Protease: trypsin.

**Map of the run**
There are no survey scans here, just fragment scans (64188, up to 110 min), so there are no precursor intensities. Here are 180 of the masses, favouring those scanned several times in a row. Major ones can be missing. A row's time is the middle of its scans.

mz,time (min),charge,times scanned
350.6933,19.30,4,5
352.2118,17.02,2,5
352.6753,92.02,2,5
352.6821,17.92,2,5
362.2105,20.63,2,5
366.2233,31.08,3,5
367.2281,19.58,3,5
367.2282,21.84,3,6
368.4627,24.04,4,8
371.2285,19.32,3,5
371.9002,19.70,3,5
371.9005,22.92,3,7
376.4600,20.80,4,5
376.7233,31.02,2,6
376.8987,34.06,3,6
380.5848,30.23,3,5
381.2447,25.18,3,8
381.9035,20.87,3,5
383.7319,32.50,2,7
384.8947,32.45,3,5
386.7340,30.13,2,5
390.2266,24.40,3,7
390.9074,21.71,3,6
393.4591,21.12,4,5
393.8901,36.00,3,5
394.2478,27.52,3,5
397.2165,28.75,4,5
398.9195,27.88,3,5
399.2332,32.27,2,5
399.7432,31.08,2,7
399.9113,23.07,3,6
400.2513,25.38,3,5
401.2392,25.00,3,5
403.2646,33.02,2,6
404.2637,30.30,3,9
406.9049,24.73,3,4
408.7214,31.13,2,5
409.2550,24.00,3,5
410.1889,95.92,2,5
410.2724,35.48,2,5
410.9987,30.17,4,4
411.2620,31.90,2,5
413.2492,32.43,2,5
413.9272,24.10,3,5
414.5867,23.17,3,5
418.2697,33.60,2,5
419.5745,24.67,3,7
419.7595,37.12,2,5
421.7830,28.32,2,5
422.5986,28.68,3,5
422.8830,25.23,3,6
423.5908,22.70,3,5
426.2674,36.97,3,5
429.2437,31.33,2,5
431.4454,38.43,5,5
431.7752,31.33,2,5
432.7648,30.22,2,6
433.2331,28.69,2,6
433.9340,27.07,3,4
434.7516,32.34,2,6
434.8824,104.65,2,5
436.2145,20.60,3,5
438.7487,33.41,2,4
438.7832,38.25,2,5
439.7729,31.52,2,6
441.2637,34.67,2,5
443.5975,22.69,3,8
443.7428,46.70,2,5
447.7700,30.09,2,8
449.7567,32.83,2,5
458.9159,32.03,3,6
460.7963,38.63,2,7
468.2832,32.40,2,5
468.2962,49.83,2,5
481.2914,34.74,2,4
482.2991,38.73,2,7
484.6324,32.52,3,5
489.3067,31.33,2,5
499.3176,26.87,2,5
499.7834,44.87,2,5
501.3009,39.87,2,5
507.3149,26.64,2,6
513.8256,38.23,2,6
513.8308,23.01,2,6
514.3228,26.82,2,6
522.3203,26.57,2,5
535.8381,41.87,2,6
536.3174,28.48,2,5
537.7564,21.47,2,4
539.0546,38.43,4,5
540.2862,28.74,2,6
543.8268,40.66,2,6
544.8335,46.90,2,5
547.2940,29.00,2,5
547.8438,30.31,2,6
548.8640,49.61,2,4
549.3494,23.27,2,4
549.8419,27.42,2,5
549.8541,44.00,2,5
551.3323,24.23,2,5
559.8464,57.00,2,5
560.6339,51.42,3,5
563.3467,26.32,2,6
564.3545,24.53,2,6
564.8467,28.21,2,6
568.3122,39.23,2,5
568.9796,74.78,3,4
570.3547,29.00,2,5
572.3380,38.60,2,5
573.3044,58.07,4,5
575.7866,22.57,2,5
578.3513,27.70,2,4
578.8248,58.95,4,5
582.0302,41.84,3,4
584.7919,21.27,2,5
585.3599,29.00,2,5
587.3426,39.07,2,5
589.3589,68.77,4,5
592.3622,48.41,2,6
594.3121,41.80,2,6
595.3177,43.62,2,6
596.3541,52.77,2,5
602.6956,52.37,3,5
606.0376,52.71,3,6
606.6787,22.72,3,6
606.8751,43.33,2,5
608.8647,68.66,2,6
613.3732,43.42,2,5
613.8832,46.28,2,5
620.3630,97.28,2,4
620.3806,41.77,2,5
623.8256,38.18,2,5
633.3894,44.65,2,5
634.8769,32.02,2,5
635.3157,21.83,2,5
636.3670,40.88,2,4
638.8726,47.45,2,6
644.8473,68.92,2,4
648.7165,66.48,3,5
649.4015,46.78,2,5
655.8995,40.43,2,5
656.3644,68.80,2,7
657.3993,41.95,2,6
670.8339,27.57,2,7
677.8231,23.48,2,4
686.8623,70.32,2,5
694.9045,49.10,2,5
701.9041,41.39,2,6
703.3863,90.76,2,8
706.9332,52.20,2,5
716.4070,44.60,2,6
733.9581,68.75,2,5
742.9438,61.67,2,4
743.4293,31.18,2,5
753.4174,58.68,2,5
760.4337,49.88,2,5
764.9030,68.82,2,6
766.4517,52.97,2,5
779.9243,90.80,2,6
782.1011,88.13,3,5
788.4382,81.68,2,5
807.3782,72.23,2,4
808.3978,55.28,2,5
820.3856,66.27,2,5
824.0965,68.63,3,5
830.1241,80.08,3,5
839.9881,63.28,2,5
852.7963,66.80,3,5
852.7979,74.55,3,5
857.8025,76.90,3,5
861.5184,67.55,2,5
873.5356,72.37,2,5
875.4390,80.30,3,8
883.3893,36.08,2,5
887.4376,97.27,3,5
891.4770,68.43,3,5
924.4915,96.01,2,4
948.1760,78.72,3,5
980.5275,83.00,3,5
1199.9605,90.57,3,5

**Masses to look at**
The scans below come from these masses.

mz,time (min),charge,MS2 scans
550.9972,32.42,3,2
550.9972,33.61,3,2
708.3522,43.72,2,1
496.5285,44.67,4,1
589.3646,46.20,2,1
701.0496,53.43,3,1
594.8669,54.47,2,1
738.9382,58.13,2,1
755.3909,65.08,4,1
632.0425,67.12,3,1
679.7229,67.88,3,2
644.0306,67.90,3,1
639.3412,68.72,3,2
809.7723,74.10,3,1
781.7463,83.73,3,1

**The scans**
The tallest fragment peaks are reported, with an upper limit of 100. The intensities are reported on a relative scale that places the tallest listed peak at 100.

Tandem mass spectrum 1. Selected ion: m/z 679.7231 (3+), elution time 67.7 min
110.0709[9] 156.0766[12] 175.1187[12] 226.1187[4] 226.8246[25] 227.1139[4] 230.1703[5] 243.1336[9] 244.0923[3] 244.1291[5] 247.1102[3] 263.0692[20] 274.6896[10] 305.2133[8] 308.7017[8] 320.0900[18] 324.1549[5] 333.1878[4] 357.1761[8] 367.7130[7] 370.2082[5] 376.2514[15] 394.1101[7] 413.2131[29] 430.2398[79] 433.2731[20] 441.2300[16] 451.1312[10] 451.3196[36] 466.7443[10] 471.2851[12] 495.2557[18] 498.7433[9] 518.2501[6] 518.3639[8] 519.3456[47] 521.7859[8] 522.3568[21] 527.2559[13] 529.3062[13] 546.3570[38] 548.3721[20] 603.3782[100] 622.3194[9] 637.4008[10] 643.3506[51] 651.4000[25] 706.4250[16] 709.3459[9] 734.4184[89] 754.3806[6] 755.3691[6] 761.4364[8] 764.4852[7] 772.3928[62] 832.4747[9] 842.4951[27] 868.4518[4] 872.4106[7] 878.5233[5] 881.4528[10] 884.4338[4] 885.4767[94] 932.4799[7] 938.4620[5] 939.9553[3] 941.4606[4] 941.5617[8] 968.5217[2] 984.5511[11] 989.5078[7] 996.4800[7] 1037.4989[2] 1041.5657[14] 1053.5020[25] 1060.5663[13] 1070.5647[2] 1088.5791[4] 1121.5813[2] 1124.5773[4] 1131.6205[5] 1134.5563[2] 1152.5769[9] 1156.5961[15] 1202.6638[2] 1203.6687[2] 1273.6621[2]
Potential peptides:
  (tmtpro)-TLPPEVM(ox)ANIEAK(tmtpro), probable
What each peak is: 305.2133 -> intact tag; 451.3196 -> y1; 519.3456 -> b2; 522.3568 -> y2; 651.4000 -> y3; 764.4852 -> y4; 842.4951 -> b5; 878.5233 -> y5; 941.5617 -> b6
Further peaks fit a co-eluting peptide: (tmtpro)-AGLGMM(ox)DGVLENVPSAR/3 at m/z 679.69, with 175.1187 -> y1; 333.1878 -> y3; 430.2398 -> y4; 433.2731 -> b2; 529.3062 -> y5; 546.3570 -> b3; 603.3782 -> b4; 643.3506 -> y6; 734.4184 -> b5; 772.3928 -> y7; 881.4528 -> b6; 885.4767 -> y8; 984.5511 -> y9; 996.4800 -> b7; 1041.5657 -> y10; 1053.5020 -> b8; 1152.5769 -> b9; 1156.5961 -> y11

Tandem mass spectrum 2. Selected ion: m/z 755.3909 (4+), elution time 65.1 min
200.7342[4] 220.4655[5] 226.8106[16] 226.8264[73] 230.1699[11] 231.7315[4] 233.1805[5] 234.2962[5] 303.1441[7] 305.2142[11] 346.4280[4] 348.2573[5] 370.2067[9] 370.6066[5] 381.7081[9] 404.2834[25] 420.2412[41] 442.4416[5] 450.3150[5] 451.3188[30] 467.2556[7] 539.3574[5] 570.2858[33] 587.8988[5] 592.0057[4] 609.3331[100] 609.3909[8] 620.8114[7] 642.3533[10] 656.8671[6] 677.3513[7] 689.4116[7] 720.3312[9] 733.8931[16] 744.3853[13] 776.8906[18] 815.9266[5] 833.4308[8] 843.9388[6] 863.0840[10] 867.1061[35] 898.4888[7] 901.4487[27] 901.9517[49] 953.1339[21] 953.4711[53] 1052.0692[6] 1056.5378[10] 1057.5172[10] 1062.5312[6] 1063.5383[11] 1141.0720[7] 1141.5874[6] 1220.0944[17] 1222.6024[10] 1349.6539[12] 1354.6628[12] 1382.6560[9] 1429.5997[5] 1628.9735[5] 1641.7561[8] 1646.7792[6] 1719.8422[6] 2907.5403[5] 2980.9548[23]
Potential peptides:
  (tmtpro)-DYRPTSDTLIYGDYRDGFQK(tmtpro), secure
What each peak is: 305.2142 -> intact tag; 370.2067 -> b3++; 420.2412 -> b1; 451.3188 -> y1; 570.2858 -> b7++; 609.3331 -> y7++; 620.8114 -> b8++; 677.3513 -> b9++; 733.8931 -> b10++; 776.8906 -> y10++; 833.4308 -> y11++; 843.9388 -> b12++; 867.1061 -> y19+++; 898.4888 -> y5; 901.4487 -> b13++; 901.9517 -> b13++ isotope; 1222.6024 -> b8-H2O

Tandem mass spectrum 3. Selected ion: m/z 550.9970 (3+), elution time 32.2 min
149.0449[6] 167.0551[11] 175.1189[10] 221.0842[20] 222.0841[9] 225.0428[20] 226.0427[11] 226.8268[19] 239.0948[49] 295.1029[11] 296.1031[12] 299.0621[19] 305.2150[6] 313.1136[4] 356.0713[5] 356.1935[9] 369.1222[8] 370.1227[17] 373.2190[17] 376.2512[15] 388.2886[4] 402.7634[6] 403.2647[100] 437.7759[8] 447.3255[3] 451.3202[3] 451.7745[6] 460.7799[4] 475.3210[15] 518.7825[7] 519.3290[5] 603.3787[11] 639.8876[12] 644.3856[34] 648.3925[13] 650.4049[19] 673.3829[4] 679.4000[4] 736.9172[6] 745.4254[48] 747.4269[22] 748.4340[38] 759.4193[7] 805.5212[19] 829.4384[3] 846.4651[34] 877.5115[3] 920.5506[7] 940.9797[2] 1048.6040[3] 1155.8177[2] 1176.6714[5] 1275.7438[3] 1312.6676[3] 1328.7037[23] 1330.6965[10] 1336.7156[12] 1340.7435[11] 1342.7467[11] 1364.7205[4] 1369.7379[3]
Potential peptides:
  (tmtpro)-AVQQN(deam)K(tmtpro)PTR, secure
What each peak is: 175.1189 -> y1; 305.2150 -> intact tag; 356.1935 -> y3-NH3; 373.2190 -> y3; 376.2512 -> b1; 403.2647 -> y4++; 447.3255 -> a2; 451.7745 -> y5-H2O++; 460.7799 -> y5++; 475.3210 -> b2; 603.3787 -> b3; 639.8876 -> b6++; 805.5212 -> y4; 829.4384 -> b5-NH3; 846.4651 -> b5; 920.5506 -> y5; 1048.6040 -> y6; 1176.6714 -> y7; 1275.7438 -> y8

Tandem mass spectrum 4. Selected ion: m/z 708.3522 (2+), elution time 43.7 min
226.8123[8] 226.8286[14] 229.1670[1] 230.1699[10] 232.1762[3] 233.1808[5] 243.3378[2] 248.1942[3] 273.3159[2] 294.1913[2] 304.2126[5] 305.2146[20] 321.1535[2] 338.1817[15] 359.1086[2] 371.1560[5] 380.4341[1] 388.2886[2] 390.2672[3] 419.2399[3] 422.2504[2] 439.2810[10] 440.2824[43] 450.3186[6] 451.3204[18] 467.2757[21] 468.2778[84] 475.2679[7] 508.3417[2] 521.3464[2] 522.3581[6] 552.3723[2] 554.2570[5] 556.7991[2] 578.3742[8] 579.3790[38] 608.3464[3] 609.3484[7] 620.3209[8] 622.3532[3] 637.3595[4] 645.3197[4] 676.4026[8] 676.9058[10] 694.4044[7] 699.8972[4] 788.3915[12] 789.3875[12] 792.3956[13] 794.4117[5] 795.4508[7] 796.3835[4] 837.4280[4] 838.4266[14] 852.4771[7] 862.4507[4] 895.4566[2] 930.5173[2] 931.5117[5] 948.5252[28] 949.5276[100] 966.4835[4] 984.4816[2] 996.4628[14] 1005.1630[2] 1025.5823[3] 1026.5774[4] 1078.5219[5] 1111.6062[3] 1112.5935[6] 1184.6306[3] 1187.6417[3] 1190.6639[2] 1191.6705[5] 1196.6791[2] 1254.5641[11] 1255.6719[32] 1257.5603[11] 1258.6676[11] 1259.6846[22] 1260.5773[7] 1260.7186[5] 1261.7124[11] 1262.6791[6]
Potential peptides:
  (tmtpro)-DAEIESEYR, probable
What each peak is: 305.2146 -> intact tag; 321.1535 -> y2-NH3; 338.1817 -> y2; 554.2570 -> y4; 620.3209 -> b3; 796.3835 -> y6; 862.4507 -> b5; 996.4628 -> y8; 1078.5219 -> b7
Further peaks fit a co-eluting peptide: (tmtpro)-YPGTDGAK(tmtpro)/2 at m/z 708.90, with 451.3204 -> y1; 522.3581 -> y2; 579.3790 -> y3; 622.3532 -> b3; 694.4044 -> y4; 795.4508 -> y5; 838.4266 -> b5; 852.4771 -> y6; 949.5276 -> y7; 966.4835 -> b7

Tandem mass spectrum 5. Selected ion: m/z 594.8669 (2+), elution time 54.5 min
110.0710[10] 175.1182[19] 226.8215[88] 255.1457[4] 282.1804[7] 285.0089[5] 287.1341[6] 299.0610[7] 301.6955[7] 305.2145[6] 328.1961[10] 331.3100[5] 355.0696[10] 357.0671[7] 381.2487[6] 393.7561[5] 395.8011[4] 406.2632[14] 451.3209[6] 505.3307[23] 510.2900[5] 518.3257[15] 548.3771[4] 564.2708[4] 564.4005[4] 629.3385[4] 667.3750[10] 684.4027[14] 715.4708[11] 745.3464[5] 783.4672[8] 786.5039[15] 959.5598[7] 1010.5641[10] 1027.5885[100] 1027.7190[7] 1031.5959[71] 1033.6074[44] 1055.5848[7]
Potential peptides:
  (tmtpro)-TVPLAVER, secure
What each peak is: 175.1182 -> y1; 282.1804 -> internal-PLA; 287.1341 -> y2-NH3; 305.2145 -> intact tag; 381.2487 -> internal-VPLA; 406.2632 -> b1; 505.3307 -> b2; 510.2900 -> internal-PLAVE; 667.3750 -> y6-NH3; 684.4027 -> y6; 715.4708 -> b4; 783.4672 -> y7; 786.5039 -> b5

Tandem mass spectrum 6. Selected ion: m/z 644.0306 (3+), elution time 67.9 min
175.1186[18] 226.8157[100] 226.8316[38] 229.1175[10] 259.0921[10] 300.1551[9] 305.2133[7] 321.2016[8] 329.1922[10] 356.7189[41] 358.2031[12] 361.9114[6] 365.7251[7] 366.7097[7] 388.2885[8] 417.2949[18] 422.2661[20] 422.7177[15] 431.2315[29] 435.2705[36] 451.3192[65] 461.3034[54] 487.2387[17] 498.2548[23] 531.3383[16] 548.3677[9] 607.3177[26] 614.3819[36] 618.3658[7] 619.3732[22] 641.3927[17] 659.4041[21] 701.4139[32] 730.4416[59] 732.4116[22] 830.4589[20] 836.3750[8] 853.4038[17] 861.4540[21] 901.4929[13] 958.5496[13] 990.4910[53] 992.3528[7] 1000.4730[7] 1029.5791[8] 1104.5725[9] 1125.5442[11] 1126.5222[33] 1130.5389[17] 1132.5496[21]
Potential peptides:
  (tmtpro)-GVPTAIDAAESYK(tmtpro), secure
What each peak is: 300.1551 -> internal-AID; 305.2133 -> intact tag; 451.3192 -> y1; 461.3034 -> b2; 498.2548 -> internal-PTAID; 614.3819 -> y2; 641.3927 -> b4-H2O; 659.4041 -> b4; 701.4139 -> y3; 730.4416 -> b5; 830.4589 -> y4; 901.4929 -> y5; 958.5496 -> b7; 1029.5791 -> b8
Further peaks fit a co-eluting peptide: (tmtpro)-FNDGDFLR/2 at m/z 644.34, with 175.1186 -> y1; 435.2705 -> y3; 607.3177 -> y5; 853.4038 -> b5; 1000.4730 -> b6

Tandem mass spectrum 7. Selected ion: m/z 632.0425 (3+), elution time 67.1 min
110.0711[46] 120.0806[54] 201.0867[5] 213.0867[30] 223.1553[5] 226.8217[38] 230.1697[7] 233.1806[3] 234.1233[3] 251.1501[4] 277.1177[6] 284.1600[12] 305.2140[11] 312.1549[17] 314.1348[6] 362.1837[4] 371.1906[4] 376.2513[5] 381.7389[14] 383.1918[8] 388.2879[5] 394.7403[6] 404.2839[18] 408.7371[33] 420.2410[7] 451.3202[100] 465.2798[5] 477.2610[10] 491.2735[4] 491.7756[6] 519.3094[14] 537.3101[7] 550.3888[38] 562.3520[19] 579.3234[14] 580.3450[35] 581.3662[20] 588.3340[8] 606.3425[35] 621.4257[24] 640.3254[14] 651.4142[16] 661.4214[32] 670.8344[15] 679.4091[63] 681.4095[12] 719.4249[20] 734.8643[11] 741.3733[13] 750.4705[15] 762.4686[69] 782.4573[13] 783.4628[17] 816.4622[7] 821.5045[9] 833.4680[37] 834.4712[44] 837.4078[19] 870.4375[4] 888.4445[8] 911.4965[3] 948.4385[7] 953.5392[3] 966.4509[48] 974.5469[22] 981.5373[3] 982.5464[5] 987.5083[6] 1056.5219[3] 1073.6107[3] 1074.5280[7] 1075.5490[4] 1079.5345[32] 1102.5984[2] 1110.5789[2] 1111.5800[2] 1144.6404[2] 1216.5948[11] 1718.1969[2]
Potential peptides:
  (tmtpro)-VGTVTPN(deam)VAEAVK(tmtpro), secure
What each peak is: 305.2140 -> intact tag; 312.1549 -> internal-PN(deam)V; 314.1348 -> internal-TPN(deam); 371.1906 -> internal-VAEA; 383.1918 -> internal-PN(deam)VA; 404.2839 -> b1; 451.3202 -> y1; 550.3888 -> y2; 562.3520 -> b3; 621.4257 -> y3; 661.4214 -> b4; 750.4705 -> y4; 762.4686 -> b5; 821.5045 -> y5; 974.5469 -> b7; 1073.6107 -> b8

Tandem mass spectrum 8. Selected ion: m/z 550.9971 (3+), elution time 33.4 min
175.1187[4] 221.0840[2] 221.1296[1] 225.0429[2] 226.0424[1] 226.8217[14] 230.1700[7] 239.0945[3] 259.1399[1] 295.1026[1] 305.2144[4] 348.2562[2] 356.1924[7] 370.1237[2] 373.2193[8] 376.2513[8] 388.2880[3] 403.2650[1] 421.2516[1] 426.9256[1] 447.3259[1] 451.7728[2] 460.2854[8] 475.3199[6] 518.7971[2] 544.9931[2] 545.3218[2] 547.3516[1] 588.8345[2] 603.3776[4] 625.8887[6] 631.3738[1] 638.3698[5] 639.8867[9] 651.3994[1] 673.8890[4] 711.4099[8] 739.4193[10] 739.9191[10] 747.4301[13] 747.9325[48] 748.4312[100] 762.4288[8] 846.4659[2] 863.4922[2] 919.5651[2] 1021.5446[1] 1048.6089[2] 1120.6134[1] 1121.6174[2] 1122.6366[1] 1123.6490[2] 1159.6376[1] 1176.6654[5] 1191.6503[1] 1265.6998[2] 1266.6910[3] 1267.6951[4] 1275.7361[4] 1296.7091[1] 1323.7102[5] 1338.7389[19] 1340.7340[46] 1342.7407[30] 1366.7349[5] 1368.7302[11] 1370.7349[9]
The same precursor as scan 3. A modification may sit on another residue here, which would move the fragments between the two sites. Recurring here: that scan's b5, b6++, y1, y3, y4++, y6, y7 and y8.
Potential peptides:
  (tmtpro)-AVQQ(deam)NK(tmtpro)PTR, secure
What each peak is: 175.1187 -> y1; 259.1399 -> y2-NH3; 305.2144 -> intact tag; 348.2562 -> a1; 356.1924 -> y3-NH3; 373.2193 -> y3; 376.2513 -> b1; 403.2650 -> y4++; 447.3259 -> a2; 451.7728 -> y5-NH3++; 460.2854 -> y5++; 475.3199 -> b2; 544.9931 -> precursor-H2O+++; 545.3218 -> precursor-NH3+++; 588.8345 -> y7++; 603.3776 -> b3; 631.3738 -> b6-NH3++; 638.3698 -> y8++; 639.8867 -> b6++; 846.4659 -> b5; 919.5651 -> y5; 1048.6089 -> y6; 1159.6376 -> y7-NH3; 1176.6654 -> y7; 1275.7361 -> y8

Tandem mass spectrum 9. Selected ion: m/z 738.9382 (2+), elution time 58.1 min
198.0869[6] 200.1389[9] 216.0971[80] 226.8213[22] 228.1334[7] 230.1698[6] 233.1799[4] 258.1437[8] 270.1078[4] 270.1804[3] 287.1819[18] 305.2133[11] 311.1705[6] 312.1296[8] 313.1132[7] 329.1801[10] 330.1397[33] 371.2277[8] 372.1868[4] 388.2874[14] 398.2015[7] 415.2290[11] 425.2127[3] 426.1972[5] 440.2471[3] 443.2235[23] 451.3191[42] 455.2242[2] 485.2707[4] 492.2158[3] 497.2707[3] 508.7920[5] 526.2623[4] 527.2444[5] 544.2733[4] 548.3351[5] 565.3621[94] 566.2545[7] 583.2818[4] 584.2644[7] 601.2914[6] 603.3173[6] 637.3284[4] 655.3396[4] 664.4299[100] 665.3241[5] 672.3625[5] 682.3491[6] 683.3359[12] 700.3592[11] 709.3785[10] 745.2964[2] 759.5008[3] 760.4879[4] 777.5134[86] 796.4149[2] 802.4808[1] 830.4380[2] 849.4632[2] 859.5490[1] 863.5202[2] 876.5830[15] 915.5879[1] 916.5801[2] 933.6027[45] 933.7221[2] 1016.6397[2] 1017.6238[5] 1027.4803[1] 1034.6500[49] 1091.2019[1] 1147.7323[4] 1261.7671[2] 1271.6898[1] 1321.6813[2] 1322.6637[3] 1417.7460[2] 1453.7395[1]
Potential peptides:
  NTNITGVIVNK(tmtpro), secure
What each peak is: 198.0869 -> b2-H2O; 200.1389 -> internal-NI-CO; 216.0971 -> b2; 228.1334 -> internal-NI; 258.1437 -> internal-TGV; 270.1804 -> internal-GVI; 305.2133 -> intact tag; 311.1705 -> internal-TNI-H2O; 312.1296 -> b3-H2O; 313.1132 -> b3-NH3; 329.1801 -> internal-TNI; 330.1397 -> b3; 371.2277 -> internal-ITGV; 415.2290 -> a4; 425.2127 -> b4-H2O; 426.1972 -> b4-NH3; 443.2235 -> b4; 451.3191 -> y1; 526.2623 -> b5-H2O; 527.2444 -> b5-NH3; 544.2733 -> b5; 548.3351 -> y2-NH3; 565.3621 -> y2; 583.2818 -> b6-H2O; 584.2644 -> b6-NH3; 601.2914 -> b6; 664.4299 -> y3; 672.3625 -> a7; 682.3491 -> b7-H2O; 683.3359 -> b7-NH3; 700.3592 -> b7; 759.5008 -> y4-H2O; 760.4879 -> y4-NH3; 777.5134 -> y4; 796.4149 -> b8-NH3; 859.5490 -> y5-NH3; 876.5830 -> y5; 916.5801 -> y6-NH3; 933.6027 -> y6; 1016.6397 -> y7-H2O; 1017.6238 -> y7-NH3; 1034.6500 -> y7; 1147.7323 -> y8; 1261.7671 -> y9

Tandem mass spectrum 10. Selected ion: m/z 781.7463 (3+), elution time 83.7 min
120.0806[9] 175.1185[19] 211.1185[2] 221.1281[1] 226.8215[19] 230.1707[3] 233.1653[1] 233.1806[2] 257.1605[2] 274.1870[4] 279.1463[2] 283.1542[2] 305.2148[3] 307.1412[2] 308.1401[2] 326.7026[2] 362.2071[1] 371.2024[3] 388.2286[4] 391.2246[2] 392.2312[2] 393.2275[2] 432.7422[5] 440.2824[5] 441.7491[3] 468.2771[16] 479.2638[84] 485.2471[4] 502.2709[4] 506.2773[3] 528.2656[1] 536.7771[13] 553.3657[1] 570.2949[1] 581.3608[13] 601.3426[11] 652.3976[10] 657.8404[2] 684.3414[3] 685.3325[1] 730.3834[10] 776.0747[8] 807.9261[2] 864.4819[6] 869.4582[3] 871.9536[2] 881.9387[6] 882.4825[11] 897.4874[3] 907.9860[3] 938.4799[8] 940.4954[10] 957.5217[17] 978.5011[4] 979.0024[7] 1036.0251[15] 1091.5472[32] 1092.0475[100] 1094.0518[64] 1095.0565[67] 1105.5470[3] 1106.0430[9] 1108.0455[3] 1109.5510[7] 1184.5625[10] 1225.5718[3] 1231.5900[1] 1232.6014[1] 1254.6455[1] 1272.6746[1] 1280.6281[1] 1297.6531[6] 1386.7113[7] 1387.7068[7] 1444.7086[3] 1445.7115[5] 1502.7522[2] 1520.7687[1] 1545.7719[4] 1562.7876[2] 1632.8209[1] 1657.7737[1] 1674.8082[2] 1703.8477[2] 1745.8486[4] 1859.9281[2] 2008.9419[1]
Potential peptides:
  (tmtpro)-YIAETFLEDAREVNNVR, secure
What each peak is: 120.0806 -> imm. F; 175.1185 -> y1; 257.1605 -> y2-NH3; 274.1870 -> y2; 305.2148 -> intact tag; 362.2071 -> internal-TFL; 371.2024 -> y3-NH3; 388.2286 -> y3; 440.2824 -> a1; 468.2771 -> b1; 479.2638 -> y8++; 485.2471 -> y4-NH3; 502.2709 -> y4; 528.2656 -> y9-NH3++; 536.7771 -> y9++; 553.3657 -> a2; 581.3608 -> b2; 601.3426 -> y5; 652.3976 -> b3; 657.8404 -> y11++; 730.3834 -> y6; 776.0747 -> precursor-NH3+++; 864.4819 -> b5-H2O; 869.4582 -> y7-NH3; 871.9536 -> b12++; 881.9387 -> y15++; 882.4825 -> b5; 938.4799 -> y16++; 940.4954 -> y8-NH3; 957.5217 -> y8; 978.5011 -> b14++; 979.0024 -> b14++ isotope; 1184.5625 -> y10-NH3; 1297.6531 -> y11-NH3; 1386.7113 -> b9; 1387.7068 -> b9 isotope; 1444.7086 -> y12-NH3; 1445.7115 -> y12-NH3 isotope; 1545.7719 -> y13-NH3; 1562.7876 -> y13; 1674.8082 -> y14-NH3; 1745.8486 -> y15-NH3

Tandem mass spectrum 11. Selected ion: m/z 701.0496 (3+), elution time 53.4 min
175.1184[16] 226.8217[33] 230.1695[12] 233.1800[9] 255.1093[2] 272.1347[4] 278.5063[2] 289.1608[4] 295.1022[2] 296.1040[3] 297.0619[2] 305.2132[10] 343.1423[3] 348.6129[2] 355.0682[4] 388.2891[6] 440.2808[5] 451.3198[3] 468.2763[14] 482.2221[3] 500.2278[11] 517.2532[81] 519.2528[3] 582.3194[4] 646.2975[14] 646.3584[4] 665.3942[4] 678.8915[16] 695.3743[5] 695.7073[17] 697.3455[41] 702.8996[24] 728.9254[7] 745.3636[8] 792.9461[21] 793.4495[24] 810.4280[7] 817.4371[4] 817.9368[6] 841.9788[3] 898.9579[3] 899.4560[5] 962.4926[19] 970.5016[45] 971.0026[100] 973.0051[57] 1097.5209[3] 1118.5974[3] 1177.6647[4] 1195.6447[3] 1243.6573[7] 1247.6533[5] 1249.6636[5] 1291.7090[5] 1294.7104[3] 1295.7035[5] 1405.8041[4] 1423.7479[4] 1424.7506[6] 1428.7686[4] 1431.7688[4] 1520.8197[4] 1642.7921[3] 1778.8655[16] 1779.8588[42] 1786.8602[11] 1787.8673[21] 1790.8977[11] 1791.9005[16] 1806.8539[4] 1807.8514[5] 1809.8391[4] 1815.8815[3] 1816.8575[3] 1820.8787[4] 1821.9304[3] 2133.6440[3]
Potential peptides:
  (tmtpro)-YNDINK(tmtpro)VEPMNR, secure
What each peak is: 175.1184 -> y1; 272.1347 -> y2-NH3; 289.1608 -> y2; 305.2132 -> intact tag; 343.1423 -> internal-PMN; 440.2808 -> a1; 468.2763 -> b1; 500.2278 -> y4-NH3; 517.2532 -> y4; 582.3194 -> b2; 646.2975 -> y5; 646.3584 -> y8++; 678.8915 -> b6++; 695.3743 -> precursor-NH3+++; 697.3455 -> b3; 702.8996 -> y9++; 745.3636 -> y6; 792.9461 -> b8++; 793.4495 -> b8++ isotope; 810.4280 -> b4; 817.4371 -> y11++; 817.9368 -> y11++ isotope; 1177.6647 -> y7; 1291.7090 -> y8

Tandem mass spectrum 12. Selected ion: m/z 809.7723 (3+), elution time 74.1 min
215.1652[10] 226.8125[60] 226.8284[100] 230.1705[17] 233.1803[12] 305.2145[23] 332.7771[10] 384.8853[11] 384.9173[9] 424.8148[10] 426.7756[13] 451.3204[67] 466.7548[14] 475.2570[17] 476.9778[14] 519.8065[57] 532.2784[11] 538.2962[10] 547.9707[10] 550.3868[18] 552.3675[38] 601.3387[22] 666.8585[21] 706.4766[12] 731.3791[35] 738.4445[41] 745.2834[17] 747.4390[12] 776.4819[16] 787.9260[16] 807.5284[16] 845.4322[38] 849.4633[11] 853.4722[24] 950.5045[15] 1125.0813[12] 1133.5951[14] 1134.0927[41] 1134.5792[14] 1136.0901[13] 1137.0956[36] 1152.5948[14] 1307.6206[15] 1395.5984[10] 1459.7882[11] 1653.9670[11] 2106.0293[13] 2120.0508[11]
Potential peptides:
  (tmtpro)-K(tmtpro)DADYMELDWTK(tmtpro), secure
What each peak is: 305.2145 -> intact tag; 426.7756 -> b2++; 451.3204 -> y1; 519.8065 -> b4++; 552.3675 -> y2; 601.3387 -> b5++; 666.8585 -> b6++; 731.3791 -> b7++; 738.4445 -> y3; 787.9260 -> b8++; 845.4322 -> b9++; 853.4722 -> y4

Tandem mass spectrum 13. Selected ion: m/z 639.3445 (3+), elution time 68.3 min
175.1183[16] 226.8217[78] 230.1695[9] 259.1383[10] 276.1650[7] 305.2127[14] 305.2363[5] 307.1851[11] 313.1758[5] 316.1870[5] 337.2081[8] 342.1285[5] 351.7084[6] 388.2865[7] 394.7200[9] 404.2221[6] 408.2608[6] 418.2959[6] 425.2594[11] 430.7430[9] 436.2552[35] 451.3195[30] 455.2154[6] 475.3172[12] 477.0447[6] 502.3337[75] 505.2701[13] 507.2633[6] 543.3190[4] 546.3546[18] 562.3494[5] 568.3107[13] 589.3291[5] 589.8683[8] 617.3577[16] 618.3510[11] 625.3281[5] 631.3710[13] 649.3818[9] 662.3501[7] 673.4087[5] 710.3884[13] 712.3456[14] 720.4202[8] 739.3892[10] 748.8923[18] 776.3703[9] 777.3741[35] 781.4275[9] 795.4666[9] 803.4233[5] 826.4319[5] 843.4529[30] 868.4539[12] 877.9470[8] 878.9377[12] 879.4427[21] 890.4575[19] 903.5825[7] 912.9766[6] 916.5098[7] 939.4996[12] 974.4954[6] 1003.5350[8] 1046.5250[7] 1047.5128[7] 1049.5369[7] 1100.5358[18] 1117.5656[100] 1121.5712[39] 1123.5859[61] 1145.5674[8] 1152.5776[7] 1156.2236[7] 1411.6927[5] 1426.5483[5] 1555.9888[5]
Potential peptides:
  (tmtpro)-DYGVLFEDRGIATR, probable
What each peak is: 175.1183 -> y1; 259.1383 -> y2-NH3; 276.1650 -> y2; 305.2127 -> intact tag; 337.2081 -> y6++; 394.7200 -> y7++; 673.4087 -> y6; 739.3892 -> b4; 748.8923 -> y13++; 1046.5250 -> y9-H2O; 1047.5128 -> y9-NH3
Further peaks fit a co-eluting peptide: (tmtpro)-MPEDLLTR/2 at m/z 639.86, with 502.3337 -> y4; 617.3577 -> y5; 662.3501 -> b3; 777.3741 -> b4; 843.4529 -> y7; 890.4575 -> b5; 1003.5350 -> b6

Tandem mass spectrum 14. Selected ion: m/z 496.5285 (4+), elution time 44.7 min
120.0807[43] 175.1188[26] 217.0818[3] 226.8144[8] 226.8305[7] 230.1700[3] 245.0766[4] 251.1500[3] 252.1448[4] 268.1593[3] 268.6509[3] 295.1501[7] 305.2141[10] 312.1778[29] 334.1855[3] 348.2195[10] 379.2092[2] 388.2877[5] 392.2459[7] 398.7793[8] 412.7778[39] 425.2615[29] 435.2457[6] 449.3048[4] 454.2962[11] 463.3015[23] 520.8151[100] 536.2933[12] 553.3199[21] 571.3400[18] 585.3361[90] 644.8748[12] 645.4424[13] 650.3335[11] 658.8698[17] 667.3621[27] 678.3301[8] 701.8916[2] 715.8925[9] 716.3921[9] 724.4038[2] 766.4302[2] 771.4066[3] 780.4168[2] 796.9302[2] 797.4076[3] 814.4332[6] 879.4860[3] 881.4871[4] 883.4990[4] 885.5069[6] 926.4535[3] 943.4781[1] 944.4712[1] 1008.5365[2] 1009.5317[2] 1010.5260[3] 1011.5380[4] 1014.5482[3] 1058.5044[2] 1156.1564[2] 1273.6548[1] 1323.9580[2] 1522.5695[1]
Potential peptides:
  (tmtpro)-SK(tmtpro)TDEFNQLHR, secure
What each peak is: 120.0807 -> imm. F; 175.1188 -> y1; 217.0818 -> internal-TD; 245.0766 -> internal-DE; 251.1500 -> internal-LH; 268.6509 -> y4-NH3++; 295.1501 -> y2-NH3; 305.2141 -> intact tag; 312.1778 -> y2; 334.1855 -> y5++; 379.2092 -> internal-QLH; 392.2459 -> b1; 412.7778 -> b2++; 425.2615 -> y3; 454.2962 -> b3-H2O++; 463.3015 -> b3++; 520.8151 -> b4++; 536.2933 -> y4-NH3; 553.3199 -> y4; 585.3361 -> b5++; 650.3335 -> y5-NH3; 658.8698 -> b6++; 667.3621 -> y5; 715.8925 -> b7++; 716.3921 -> b7++ isotope; 771.4066 -> b8-NH3++; 797.4076 -> y6-NH3; 814.4332 -> y6; 926.4535 -> y7-NH3; 943.4781 -> y7; 1058.5044 -> y8

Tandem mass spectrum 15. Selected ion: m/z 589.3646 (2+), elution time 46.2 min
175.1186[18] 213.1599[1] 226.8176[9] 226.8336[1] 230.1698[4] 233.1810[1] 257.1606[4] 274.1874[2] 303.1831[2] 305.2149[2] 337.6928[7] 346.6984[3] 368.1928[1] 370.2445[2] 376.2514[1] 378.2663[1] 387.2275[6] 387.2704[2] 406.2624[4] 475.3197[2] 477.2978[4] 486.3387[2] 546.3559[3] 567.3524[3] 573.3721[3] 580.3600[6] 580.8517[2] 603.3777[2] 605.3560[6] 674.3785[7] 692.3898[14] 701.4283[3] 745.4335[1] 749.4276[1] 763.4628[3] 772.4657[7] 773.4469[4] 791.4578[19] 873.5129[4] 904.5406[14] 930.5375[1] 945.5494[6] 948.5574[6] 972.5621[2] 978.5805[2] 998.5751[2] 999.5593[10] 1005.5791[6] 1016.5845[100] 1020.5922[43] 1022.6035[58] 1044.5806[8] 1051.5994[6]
Potential peptides:
  (tmtpro)-TAQSVLVR, secure
What each peak is: 175.1186 -> y1; 257.1606 -> y2-NH3; 274.1874 -> y2; 305.2149 -> intact tag; 370.2445 -> y3-NH3; 378.2663 -> a1; 387.2704 -> y3; 406.2624 -> b1; 477.2978 -> b2; 486.3387 -> y4; 573.3721 -> y5; 580.3600 -> precursor-H2O++; 580.8517 -> precursor-NH3++; 605.3560 -> b3; 674.3785 -> b4-H2O; 692.3898 -> b4; 701.4283 -> y6; 763.4628 -> a5; 772.4657 -> y7; 773.4469 -> b5-H2O; 791.4578 -> b5; 904.5406 -> b6

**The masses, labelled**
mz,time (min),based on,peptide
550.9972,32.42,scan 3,(tmtpro)-AVQQN(deam)K(tmtpro)PTR
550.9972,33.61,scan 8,(tmtpro)-AVQQ(deam)NK(tmtpro)PTR
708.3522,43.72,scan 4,(tmtpro)-DAEIESEYR
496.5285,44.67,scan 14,(tmtpro)-SK(tmtpro)TDEFNQLHR
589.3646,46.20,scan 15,(tmtpro)-TAQSVLVR
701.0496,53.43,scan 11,(tmtpro)-YNDINK(tmtpro)VEPMNR
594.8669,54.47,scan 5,(tmtpro)-TVPLAVER
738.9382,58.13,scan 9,NTNITGVIVNK(tmtpro)
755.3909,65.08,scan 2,(tmtpro)-DYRPTSDTLIYGDYRDGFQK(tmtpro)
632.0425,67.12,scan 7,(tmtpro)-VGTVTPN(deam)VAEAVK(tmtpro)
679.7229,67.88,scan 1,(tmtpro)-TLPPEVM(ox)ANIEAK(tmtpro)
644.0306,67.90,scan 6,(tmtpro)-GVPTAIDAAESYK(tmtpro)
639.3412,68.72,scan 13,(tmtpro)-DYGVLFEDRGIATR
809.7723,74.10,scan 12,(tmtpro)-K(tmtpro)DADYMELDWTK(tmtpro)
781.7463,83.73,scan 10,(tmtpro)-YIAETFLEDAREVNNVR